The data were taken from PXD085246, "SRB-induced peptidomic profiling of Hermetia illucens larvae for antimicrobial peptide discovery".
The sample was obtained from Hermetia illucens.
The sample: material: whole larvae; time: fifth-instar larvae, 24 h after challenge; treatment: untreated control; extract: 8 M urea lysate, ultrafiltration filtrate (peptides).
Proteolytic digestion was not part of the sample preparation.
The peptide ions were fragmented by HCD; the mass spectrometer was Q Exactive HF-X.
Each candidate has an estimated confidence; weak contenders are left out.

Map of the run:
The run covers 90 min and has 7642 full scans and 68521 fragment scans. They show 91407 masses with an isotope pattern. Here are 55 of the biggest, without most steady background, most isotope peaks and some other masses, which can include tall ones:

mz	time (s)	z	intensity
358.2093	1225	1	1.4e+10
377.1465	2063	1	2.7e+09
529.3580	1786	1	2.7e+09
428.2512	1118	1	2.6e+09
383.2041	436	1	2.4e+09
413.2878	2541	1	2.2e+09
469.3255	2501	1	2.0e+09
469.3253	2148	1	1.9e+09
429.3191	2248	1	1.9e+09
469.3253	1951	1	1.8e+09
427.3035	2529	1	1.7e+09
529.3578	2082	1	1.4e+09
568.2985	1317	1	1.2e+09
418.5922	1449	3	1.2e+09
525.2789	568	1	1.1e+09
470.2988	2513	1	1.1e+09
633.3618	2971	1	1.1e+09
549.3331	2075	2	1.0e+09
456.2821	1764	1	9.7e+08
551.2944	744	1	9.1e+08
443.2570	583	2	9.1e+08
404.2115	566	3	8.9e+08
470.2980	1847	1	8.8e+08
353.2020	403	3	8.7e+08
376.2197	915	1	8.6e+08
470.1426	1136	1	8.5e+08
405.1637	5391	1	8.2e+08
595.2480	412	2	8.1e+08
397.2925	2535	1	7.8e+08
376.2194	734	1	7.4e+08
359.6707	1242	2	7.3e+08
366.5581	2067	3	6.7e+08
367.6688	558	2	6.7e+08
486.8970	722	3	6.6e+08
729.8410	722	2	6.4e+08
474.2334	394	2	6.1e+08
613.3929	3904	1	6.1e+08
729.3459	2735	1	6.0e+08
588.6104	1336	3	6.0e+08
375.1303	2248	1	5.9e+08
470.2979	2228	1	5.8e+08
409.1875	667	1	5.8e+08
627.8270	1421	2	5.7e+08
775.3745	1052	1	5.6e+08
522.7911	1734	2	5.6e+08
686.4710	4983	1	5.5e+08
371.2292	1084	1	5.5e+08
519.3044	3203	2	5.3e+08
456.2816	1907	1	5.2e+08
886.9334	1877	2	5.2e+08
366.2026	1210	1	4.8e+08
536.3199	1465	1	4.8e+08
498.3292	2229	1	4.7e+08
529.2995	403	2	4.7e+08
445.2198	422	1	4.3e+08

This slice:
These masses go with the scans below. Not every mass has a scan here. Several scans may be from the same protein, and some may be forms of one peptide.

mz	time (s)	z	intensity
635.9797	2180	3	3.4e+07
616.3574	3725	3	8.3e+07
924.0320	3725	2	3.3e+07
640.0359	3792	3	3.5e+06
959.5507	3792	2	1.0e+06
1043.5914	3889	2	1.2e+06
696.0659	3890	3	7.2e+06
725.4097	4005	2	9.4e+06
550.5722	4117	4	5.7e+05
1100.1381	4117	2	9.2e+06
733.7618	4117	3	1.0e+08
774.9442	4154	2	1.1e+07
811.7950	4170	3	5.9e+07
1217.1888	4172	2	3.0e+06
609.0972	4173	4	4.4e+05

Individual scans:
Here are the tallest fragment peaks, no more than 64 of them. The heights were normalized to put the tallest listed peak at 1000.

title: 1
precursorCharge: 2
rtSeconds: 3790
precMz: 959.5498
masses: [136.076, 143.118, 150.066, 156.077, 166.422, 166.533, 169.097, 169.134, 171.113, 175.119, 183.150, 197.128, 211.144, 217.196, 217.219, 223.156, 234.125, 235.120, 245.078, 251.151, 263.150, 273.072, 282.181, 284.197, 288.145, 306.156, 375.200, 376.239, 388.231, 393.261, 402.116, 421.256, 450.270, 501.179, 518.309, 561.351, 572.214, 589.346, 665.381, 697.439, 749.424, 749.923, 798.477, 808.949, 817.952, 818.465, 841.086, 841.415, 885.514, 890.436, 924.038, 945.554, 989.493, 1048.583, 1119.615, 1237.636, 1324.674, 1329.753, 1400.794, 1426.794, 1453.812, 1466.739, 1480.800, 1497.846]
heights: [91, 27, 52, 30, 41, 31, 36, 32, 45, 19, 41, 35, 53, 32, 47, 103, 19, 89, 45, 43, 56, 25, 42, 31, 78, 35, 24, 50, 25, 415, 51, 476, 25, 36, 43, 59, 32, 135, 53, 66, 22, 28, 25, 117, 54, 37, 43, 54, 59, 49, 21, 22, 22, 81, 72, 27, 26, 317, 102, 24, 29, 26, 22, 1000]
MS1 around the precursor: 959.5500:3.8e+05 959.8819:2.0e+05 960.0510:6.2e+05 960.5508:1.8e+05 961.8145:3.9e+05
Ion assignments:
136.076  Imm-Y
143.118  a2
169.097  internal PA
171.113  b2
183.150  internal PL-CO
211.144  internal PL
223.156  internal LH-CO
235.120  internal HP
251.151  internal LH
282.181  internal APL
284.197  b3
306.156  internal HPA
388.231  y4
393.261  a4
421.256  b4
450.270  internal PAPLA
518.309  b5
561.351  a6
589.346  b6
665.381  y13++
697.439  y7
749.424  y15++
749.923  y15++ 13C
798.477  y8
808.949  y16-H2O++
817.952  y16++
885.514  y9
1048.583  y10
1119.615  y11
1329.753  y13
1400.794  y14
1497.846  y15
Proposed peptide: GLLHPAPLAYSTPLVAARA
Certainty: confident, 99%
Alternatives: none
Protein: Larval cuticle protein A2B (HERILL_LOCUS6310, A0A7R8YT67)

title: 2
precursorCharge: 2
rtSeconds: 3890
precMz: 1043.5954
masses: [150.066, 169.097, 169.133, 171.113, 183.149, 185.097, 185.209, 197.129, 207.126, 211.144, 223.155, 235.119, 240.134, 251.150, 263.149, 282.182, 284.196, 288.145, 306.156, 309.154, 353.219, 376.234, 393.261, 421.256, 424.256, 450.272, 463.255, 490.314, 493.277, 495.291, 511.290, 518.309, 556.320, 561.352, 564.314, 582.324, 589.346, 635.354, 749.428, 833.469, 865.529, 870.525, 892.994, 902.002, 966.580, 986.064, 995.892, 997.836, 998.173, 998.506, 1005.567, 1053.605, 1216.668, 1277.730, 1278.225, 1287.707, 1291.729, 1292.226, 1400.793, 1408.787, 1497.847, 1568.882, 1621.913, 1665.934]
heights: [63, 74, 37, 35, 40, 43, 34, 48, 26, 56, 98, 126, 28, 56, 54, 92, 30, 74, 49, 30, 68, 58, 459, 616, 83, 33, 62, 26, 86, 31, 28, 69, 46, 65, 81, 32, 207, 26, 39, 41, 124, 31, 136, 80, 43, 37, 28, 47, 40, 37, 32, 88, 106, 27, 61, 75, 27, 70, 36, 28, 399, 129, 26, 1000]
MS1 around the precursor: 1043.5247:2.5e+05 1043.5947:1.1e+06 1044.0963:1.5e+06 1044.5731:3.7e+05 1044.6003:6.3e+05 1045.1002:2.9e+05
Relative to scan 1, this peptide measures about 168.09 Da heavier. Recurring here: scan 1's b2, b3, b4, b5 and b6. Shifted by that mass: that scan's y4 to 556.320 (y6 here), y7 to 865.529 (y9 here), y8 to 966.580 (y10 here), y9 to 1053.605 (y11 here), y10 to 1216.668 (y12 here).
Ion assignments:
169.097  y2-H2O
171.113  b2
183.149  internal PL-CO
207.126  internal HP-CO
211.144  internal PL
223.155  internal LH-CO
235.119  internal HP
240.134  y3-H2O
251.150  internal LH
282.182  internal APL
284.196  b3
306.156  internal HPA
353.219  internal APLA
393.261  a4
421.256  b4
450.272  internal PAPLA
490.314  a5
518.309  b5
556.320  y6
561.352  a6
589.346  b6
635.354  y13-H2O++
749.428  y15++
833.469  y17++
865.529  y9
870.525  b9
892.994  y18-H2O++
902.002  y18++
966.580  y10
986.064  b20++
1053.605  y11
1216.668  y12
1287.707  y13
1400.793  y14
1497.847  y15
1568.882  y16
1665.934  y17
Proposed peptide: GLLHPAPLAYSTPLVAARAAP
Certainty: confident, 99%
Alternatives: none
Protein: Larval cuticle protein A2B (HERILL_LOCUS6310, A0A7R8YT67)

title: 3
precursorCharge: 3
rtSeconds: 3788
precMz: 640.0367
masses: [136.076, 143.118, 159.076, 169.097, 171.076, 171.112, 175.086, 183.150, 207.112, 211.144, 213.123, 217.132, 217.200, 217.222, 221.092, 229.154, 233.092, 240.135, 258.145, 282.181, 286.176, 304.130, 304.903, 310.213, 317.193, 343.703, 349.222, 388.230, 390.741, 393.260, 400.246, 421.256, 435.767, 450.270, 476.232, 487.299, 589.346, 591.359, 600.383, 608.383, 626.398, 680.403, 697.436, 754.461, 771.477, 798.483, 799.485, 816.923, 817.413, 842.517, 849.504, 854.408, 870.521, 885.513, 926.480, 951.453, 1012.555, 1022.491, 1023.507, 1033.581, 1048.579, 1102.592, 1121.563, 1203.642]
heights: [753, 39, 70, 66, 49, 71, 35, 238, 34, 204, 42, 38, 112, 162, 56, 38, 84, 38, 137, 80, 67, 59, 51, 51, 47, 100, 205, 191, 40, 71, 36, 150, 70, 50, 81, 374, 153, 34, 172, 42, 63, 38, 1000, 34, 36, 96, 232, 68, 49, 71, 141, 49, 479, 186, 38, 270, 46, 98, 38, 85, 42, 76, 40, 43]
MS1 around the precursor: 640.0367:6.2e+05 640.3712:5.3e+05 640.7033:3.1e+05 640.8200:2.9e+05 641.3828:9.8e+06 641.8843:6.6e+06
The same neutral mass as scan 1, at another charge and at about the same time. The peaks in common include that scan's b2, b4, b6, y4, y7, y8, y9 and y10.
Ion assignments:
136.076  Imm-Y
143.118  a2
169.097  internal PA
171.112  b2
183.150  internal PL-CO
211.144  internal PL
282.181  internal APL
310.213  internal PLV
317.193  y3
343.703  b7++
349.222  y7++
388.230  y4
390.741  y8-H2O++
393.260  a4
400.246  b8++
421.256  b4
435.767  b9++
450.270  internal PAPLA
487.299  y5
589.346  b6
600.383  y6
680.403  y7-NH3
697.436  y7
798.483  y8
799.485  b8
870.521  b9
885.513  y9
1033.581  b10
1048.579  y10
1203.642  b12-H2O
Proposed peptide: GLLHPAPLAYSTPLVAARA
Certainty: confident, 99%
Alternatives: none
Protein: Larval cuticle protein A2B (HERILL_LOCUS6310, A0A7R8YT67)

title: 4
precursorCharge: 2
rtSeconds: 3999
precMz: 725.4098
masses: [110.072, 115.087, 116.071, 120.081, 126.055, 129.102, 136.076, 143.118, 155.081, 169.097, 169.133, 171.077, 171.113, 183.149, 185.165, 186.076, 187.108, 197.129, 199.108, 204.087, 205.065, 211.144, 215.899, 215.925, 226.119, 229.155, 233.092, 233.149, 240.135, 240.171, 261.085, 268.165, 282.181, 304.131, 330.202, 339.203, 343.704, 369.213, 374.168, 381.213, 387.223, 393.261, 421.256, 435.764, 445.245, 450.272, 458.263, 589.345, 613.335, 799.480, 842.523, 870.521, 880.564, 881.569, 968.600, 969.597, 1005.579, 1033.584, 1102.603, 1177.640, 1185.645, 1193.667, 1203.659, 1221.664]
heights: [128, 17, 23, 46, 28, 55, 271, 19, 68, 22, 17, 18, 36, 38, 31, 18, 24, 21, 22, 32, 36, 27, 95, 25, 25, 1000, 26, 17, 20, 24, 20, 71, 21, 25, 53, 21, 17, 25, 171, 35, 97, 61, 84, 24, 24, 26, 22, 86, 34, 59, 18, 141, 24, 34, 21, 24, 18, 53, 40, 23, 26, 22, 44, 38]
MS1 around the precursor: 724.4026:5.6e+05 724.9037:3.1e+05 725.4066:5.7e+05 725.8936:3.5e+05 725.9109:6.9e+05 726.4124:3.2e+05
Against scan 1, this peptide measures about 468.28 Da lighter. Shared peaks include scan 1's b2, b4 and b6. Moved by the same mass: scan 1's y7 to 229.155 (y2 here), y8 to 330.202 (y3 here).
Ion assignments:
110.072  Imm-H
136.076  Imm-Y
143.118  a2
169.097  internal PA
171.113  b2
199.108  internal TP
211.144  y2-H2O
229.155  y2
282.181  internal APL
330.202  y3
343.704  b7++
393.261  a4
421.256  b4
435.764  b9++
445.245  internal PLAY
450.272  internal PAPLA
589.345  b6
613.335  internal PAPLAY
799.480  b8
842.523  a9
870.521  b9
1033.584  b10
1102.603  b11-H2O
1193.667  a12
1203.659  b12-H2O
1221.664  b12
Proposed peptide: GLLHPAPLAYSTPL
Certainty: confident, 99%
Alternatives: none
Protein: Larval cuticle protein A2B (HERILL_LOCUS6310, A0A7R8YT67)

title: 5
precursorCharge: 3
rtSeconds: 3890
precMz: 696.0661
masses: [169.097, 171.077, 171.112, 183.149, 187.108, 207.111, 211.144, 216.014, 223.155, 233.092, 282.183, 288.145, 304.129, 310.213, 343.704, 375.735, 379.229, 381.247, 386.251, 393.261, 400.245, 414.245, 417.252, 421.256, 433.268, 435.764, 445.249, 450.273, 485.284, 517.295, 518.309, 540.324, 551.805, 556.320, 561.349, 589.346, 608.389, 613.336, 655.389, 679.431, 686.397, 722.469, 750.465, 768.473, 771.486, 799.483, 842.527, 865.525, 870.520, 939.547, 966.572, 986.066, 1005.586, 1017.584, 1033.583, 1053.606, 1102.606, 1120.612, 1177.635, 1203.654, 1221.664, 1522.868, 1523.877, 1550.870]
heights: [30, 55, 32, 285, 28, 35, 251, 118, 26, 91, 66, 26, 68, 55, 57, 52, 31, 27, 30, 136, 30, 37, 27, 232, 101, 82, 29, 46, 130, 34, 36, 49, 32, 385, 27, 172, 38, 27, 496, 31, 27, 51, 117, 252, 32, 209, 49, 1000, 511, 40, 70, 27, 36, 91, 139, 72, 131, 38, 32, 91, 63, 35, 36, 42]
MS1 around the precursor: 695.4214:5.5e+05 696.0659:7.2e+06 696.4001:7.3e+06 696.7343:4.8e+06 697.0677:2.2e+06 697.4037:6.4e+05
The same neutral mass as scan 2, in a different charge state and at about the same time. Recurring here: scan 2's b5, b6, b9, b20++, y6, y9, y10 and y11.
Ion assignments:
169.097  y2-H2O
171.112  b2
183.149  internal PL-CO
187.108  y2
211.144  internal PL
282.183  internal APL
310.213  internal PLV
343.704  b7++
381.247  internal PLVA
393.261  a4
400.245  b8++
414.245  y4
421.256  b4
433.268  y9++
435.764  b9++
450.273  internal PAPLA
485.284  y5
517.295  b10++
518.309  b5
551.805  b11-H2O++
556.320  y6
561.349  a6
589.346  b6
608.389  internal PLVAAR
613.336  internal PAPLAY
655.389  y7
686.397  b7
768.473  y8
771.486  a8
799.483  b8
842.527  a9
865.525  y9
870.520  b9
966.572  y10
986.066  b20++
1005.586  a10
1033.583  b10
1053.606  y11
1102.606  b11-H2O
1120.612  b11
1203.654  b12-H2O
1221.664  b12
1550.870  y16-H2O
Proposed peptide: GLLHPAPLAYSTPLVAARAAP
Certainty: confident, 99%
Alternatives: none
Protein: Larval cuticle protein A2B (HERILL_LOCUS6310, A0A7R8YT67)

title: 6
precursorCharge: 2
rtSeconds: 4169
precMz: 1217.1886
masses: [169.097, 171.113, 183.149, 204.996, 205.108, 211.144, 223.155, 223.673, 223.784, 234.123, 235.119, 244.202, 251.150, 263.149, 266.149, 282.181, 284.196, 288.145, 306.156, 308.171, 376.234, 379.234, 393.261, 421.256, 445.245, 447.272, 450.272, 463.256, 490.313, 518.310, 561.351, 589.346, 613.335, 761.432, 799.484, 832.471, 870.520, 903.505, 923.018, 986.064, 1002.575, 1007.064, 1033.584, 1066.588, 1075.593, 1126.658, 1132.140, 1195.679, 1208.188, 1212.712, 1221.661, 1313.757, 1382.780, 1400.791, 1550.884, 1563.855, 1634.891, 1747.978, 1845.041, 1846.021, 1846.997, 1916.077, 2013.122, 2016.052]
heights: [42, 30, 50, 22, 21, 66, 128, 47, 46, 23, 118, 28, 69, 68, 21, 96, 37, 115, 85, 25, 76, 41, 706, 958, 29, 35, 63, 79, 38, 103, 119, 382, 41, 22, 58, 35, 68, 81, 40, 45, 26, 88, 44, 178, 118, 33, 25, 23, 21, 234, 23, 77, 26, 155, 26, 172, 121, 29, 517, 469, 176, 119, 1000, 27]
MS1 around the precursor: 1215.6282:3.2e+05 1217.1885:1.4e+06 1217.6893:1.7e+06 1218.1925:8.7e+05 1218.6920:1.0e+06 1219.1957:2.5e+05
Relative to scan 5, this peptide measures about 347.19 Da heavier. Shared peaks include scan 5's b4, b5, b6, b8, b9, b10, b12 and b20++. Shifted by that mass: that scan's y4 to 761.432 (y7 here), y5 to 832.471 (y8 here), y6 to 903.505 (y9 here), y7 to 1002.575 (y10 here), y9 to 1212.712 (y12 here).
Ion assignments:
169.097  internal PA
171.113  b2
183.149  internal PL-CO
211.144  internal PL
223.155  internal LH-CO
235.119  internal HP
251.150  internal LH
266.149  internal PAP
282.181  internal APL
284.196  b3
306.156  internal HPA
379.234  internal PAPL
393.261  a4
421.256  b4
445.245  y4-H2O
450.272  internal PAPLA
463.256  y4
490.313  a5
518.310  b5
561.351  a6
589.346  b6
613.335  internal PAPLAY
761.432  y7
799.484  b8
832.471  y8
870.520  b9
903.505  y9
923.018  y18++
986.064  b20++
1002.575  y10
1007.064  y20++
1033.584  b10
1066.588  y21-H2O++
1075.593  y21++
1126.658  b23++
1132.140  y22++
1195.679  y12-NH3
1208.188  parent-H2O++
1212.712  y12
1221.661  b12
1313.757  y13
1382.780  y14-H2O
1400.791  y14
1563.855  y15
1634.891  y16
1747.978  y17
1845.041  y18
1916.077  y19
2013.122  y20
Proposed peptide: GLLHPAPLAYSTPLVAARAAPLAY
Certainty: confident, 99%
Alternatives: none
Protein: Larval cuticle protein A2B (HERILL_LOCUS6310, A0A7R8YT67)

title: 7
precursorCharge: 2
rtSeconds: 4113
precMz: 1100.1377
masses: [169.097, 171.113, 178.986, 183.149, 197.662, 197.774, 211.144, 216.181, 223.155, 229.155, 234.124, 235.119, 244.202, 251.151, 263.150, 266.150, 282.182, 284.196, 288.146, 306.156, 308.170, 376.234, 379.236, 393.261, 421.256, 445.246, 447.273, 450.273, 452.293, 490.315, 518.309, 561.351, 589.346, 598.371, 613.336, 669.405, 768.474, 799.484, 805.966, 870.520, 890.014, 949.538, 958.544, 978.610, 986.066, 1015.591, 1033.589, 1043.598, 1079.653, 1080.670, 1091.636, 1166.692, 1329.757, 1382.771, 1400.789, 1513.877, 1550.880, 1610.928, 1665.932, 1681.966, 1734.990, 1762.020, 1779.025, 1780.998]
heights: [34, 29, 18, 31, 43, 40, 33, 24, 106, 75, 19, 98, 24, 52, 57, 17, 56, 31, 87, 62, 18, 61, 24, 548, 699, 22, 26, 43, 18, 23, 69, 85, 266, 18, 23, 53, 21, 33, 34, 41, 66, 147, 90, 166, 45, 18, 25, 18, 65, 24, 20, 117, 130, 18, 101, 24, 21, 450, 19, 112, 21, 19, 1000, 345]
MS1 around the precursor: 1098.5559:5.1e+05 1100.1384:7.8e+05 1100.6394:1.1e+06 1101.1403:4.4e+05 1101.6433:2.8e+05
Against scan 5, this peptide measures about 113.08 Da heavier. Recurring here: that scan's b2, b4, b5, b6, b8, b9, b10 and b20++. Shifted by that mass: scan 5's y5 to 598.371 (y6 here), y6 to 669.405 (y7 here), y7 to 768.474 (y8 here), y9 to 978.610 (y10 here), y10 to 1079.653 (y11 here).
Ion assignments:
169.097  internal PA
171.113  b2
211.144  y2-H2O
223.155  internal LH-CO
229.155  y2
235.119  internal HP
251.151  internal LH
266.150  internal PAP
282.182  y3-H2O
284.196  b3
306.156  internal HPA
379.236  internal PAPL
393.261  a4
421.256  b4
445.246  internal PLAY
450.273  internal PAPLA
490.315  a5
518.309  b5
561.351  a6
589.346  b6
598.371  y6
613.336  internal PAPLAY
669.405  y7
768.474  y8
799.484  b8
805.966  y16++
870.520  b9
890.014  y18++
949.538  y19-H2O++
958.544  y19++
978.610  y10
986.066  b20++
1033.589  b10
1079.653  y11
1166.692  y12
1329.757  y13
1382.771  y14-H2O
1400.789  y14
1513.877  y15
1610.928  y16
1681.966  y17
1779.025  y18
Proposed peptide: GLLHPAPLAYSTPLVAARAAPL
Certainty: confident, 98%
Alternatives: none
Protein: Larval cuticle protein A2B (HERILL_LOCUS6310, A0A7R8YT67)

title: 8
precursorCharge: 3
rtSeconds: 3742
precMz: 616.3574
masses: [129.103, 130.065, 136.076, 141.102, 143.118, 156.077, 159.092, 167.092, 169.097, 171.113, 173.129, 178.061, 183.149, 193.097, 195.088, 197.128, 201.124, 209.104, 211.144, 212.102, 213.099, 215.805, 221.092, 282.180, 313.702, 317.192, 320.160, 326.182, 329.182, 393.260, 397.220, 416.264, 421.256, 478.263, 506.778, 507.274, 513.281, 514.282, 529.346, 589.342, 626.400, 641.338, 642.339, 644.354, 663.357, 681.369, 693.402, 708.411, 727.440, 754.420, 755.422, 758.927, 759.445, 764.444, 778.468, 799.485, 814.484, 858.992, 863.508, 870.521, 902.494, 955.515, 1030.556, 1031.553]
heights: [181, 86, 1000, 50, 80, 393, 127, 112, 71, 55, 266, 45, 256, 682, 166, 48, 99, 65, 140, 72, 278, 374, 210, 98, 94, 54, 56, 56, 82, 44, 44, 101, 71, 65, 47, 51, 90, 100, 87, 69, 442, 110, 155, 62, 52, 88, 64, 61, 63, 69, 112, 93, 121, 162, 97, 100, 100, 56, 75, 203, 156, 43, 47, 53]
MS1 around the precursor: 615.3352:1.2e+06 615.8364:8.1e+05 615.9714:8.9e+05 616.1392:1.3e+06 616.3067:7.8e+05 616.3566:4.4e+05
Relative to scan 1, this peptide measures about 71.03 Da lighter. The peaks in common include that scan's b2, b4 and b6. Shifted by that mass: scan 1's y4 to 317.192 (y3 here), y7 to 626.400 (y6 here), y8 to 727.440 (y7 here), y9 to 814.484 (y8 here).
Ion assignments:
136.076  Imm-Y
143.118  a2
171.113  b2
282.180  internal APL
313.702  y6++
317.192  y3
393.260  a4
416.264  y4
421.256  b4
529.346  y5
589.342  b6
626.400  y6
727.440  y7
799.485  b8
814.484  y8
870.521  b9
1030.556  y10-H2O
1031.553  y10-NH3
Proposed peptide: GLLHPAPLAYSTPLVAAR
Certainty: confident, 99%
Alternatives: none
Protein: Larval cuticle protein A2B (HERILL_LOCUS6310, A0A7R8YT67)

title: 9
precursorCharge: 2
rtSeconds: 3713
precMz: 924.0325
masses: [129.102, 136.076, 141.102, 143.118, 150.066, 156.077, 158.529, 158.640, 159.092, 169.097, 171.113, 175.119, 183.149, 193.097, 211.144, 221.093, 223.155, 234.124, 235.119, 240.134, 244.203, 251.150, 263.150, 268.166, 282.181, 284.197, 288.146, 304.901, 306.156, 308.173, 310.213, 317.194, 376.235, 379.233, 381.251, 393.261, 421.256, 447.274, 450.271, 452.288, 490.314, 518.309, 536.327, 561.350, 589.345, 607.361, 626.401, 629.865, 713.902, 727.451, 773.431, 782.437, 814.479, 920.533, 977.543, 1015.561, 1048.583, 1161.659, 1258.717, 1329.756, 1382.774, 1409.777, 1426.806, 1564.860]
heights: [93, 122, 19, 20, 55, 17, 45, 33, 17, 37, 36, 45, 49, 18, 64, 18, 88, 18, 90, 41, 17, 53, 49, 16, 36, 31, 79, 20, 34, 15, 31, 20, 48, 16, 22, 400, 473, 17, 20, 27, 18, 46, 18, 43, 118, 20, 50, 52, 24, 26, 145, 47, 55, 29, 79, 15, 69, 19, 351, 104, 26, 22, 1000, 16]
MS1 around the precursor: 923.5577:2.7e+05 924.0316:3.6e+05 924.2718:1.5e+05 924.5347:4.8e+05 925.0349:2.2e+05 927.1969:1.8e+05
Same neutral mass as scan 8, in a different charge state and at about the same time. Shared peaks include scan 8's b2, b4, b6, y3, y6, y7 and y8.
Ion assignments:
136.076  Imm-Y
141.102  internal PA-CO
143.118  a2
169.097  internal PA
171.113  b2
175.119  y1
183.149  internal PL-CO
211.144  internal PL
223.155  internal LH-CO
235.119  internal HP
251.150  internal LH
282.181  internal APL
284.197  b3
306.156  internal HPA
310.213  internal PLV
317.194  y3
379.233  internal PAPL
381.251  internal PLVA
393.261  a4
421.256  b4
450.271  internal PAPLA
452.288  internal PLVAA
490.314  a5
518.309  b5
561.350  a6
589.345  b6
626.401  y6
629.865  y12++
713.902  y14++
727.451  y7
773.431  y15-H2O++
782.437  y15++
814.479  y8
977.543  y9
1048.583  y10
1161.659  y11
1258.717  y12
1329.756  y13
1409.777  y14-NH3
1426.806  y14
Proposed peptide: GLLHPAPLAYSTPLVAAR
Certainty: confident, 99%
Alternatives: none
Protein: Larval cuticle protein A2B (HERILL_LOCUS6310, A0A7R8YT67)

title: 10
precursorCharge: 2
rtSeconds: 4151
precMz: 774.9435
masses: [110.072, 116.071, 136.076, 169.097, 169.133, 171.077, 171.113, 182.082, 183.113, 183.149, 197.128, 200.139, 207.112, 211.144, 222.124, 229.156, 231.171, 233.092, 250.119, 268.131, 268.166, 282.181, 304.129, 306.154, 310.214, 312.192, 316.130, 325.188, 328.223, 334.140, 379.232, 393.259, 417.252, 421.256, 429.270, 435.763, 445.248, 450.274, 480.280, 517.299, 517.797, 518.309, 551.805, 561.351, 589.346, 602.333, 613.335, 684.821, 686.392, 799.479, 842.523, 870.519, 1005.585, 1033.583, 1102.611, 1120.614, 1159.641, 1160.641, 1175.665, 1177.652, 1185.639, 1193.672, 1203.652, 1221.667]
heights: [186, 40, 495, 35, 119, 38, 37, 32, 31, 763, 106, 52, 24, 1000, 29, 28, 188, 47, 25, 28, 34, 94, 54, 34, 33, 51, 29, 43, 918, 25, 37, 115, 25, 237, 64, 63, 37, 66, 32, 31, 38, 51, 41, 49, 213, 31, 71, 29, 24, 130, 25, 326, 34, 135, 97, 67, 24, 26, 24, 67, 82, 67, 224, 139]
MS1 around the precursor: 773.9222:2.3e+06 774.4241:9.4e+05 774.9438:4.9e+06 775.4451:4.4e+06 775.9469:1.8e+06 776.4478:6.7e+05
Against scan 4, the neutral mass is about 99.07 Da heavier. Recurring here: scan 4's b2, b4, b6, b8, b9, b9++, b10 and b12. Shifted by that mass: scan 4's y2 to 328.223 (y3 here), y3 to 429.270 (y4 here).
Ion assignments:
110.072  Imm-H
136.076  Imm-Y
169.097  internal PA
171.113  b2
183.149  internal PL-CO
211.144  internal PL
231.171  y2
282.181  internal APL
306.154  internal HPA
310.214  y3-H2O
312.192  internal TPL
328.223  y3
379.232  internal PAPL
393.259  a4
421.256  b4
429.270  y4
435.763  b9++
445.248  internal PLAY
450.274  internal PAPLA
517.299  b10++
517.797  b10++ 13C
518.309  b5
551.805  b11-H2O++
561.351  a6
589.346  b6
602.333  b12-H2O++
613.335  internal PAPLAY
686.392  b7
799.479  b8
842.523  a9
870.519  b9
1005.585  a10
1033.583  b10
1102.611  b11-H2O
1120.614  b11
1193.672  a12
1203.652  b12-H2O
1221.667  b12
Proposed peptide: GLLHPAPLAYSTPLV
Certainty: confident, 99%
Alternatives: none
Protein: Larval cuticle protein A2B (HERILL_LOCUS6310, A0A7R8YT67)

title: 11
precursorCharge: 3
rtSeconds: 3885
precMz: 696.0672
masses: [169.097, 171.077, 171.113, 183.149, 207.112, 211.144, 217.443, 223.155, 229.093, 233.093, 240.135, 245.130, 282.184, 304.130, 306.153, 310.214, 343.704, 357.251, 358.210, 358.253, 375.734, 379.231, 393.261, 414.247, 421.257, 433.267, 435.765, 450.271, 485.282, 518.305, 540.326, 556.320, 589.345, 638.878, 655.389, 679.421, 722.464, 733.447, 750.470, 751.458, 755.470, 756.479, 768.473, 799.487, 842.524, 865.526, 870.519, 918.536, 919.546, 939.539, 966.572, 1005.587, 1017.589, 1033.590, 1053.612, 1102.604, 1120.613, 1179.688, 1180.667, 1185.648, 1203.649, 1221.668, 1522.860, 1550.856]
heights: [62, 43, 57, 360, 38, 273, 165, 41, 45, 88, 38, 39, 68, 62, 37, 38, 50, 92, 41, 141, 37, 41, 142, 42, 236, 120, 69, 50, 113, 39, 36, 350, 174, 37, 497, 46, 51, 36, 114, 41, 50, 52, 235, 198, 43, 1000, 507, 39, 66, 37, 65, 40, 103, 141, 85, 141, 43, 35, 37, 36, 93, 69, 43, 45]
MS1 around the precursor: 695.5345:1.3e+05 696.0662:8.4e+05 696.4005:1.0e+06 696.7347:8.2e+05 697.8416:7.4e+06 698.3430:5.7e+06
Same precursor as scan 5 and at about the same time. Recurring here: that scan's y5, y6, y7, y8, y9, y9++, y10 and y11.
Ion assignments:
169.097  y2-H2O
171.113  b2
183.149  internal PL-CO
211.144  internal PL
240.135  y3-H2O
282.184  internal APL
310.214  internal PLV
343.704  b7++
393.261  a4
414.247  y4
421.257  b4
433.267  y9++
435.765  b9++
450.271  internal PAPLA
485.282  y5
518.305  b5
556.320  y6
589.345  b6
655.389  y7
751.458  y8-NH3
768.473  y8
799.487  b8
842.524  a9
865.526  y9
870.519  b9
966.572  y10
1005.587  a10
1033.590  b10
1053.612  y11
1102.604  b11-H2O
1120.613  b11
1203.649  b12-H2O
1221.668  b12
1550.856  y16-H2O
Proposed peptide: GLLHPAPLAYSTPLVAARAAP
Certainty: confident, 99%
Alternatives: none
Protein: Larval cuticle protein A2B (HERILL_LOCUS6310, A0A7R8YT67)

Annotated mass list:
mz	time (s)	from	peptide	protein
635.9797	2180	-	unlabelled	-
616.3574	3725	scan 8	GLLHPAPLAYSTPLVAAR	Larval cuticle protein A2B (A0A7R8YT67)
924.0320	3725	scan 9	GLLHPAPLAYSTPLVAAR	Larval cuticle protein A2B (A0A7R8YT67)
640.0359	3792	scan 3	GLLHPAPLAYSTPLVAARA	Larval cuticle protein A2B (A0A7R8YT67)
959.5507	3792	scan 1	GLLHPAPLAYSTPLVAARA	Larval cuticle protein A2B (A0A7R8YT67)
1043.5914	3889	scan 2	GLLHPAPLAYSTPLVAARAAP	Larval cuticle protein A2B (A0A7R8YT67)
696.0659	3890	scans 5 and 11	GLLHPAPLAYSTPLVAARAAP	Larval cuticle protein A2B (A0A7R8YT67)
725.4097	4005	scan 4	GLLHPAPLAYSTPL	Larval cuticle protein A2B (A0A7R8YT67)
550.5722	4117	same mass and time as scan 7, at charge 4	GLLHPAPLAYSTPLVAARAAPL	Larval cuticle protein A2B (A0A7R8YT67)
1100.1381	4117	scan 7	GLLHPAPLAYSTPLVAARAAPL	Larval cuticle protein A2B (A0A7R8YT67)
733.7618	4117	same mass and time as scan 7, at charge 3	GLLHPAPLAYSTPLVAARAAPL	Larval cuticle protein A2B (A0A7R8YT67)
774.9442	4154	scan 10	GLLHPAPLAYSTPLV	Larval cuticle protein A2B (A0A7R8YT67)
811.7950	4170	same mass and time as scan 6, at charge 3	GLLHPAPLAYSTPLVAARAAPLAY	Larval cuticle protein A2B (A0A7R8YT67)
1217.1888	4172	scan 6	GLLHPAPLAYSTPLVAARAAPLAY	Larval cuticle protein A2B (A0A7R8YT67)
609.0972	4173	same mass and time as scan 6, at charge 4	GLLHPAPLAYSTPLVAARAAPLAY	Larval cuticle protein A2B (A0A7R8YT67)

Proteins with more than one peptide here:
- Scans 1, 2, 3, 4, 5, 6, 7, 8, 9, 10 and 11: 7 peptides of Larval cuticle protein A2B (HERILL_LOCUS6310, A0A7R8YT67). These scans cover residues 41-64 of its 225 residues.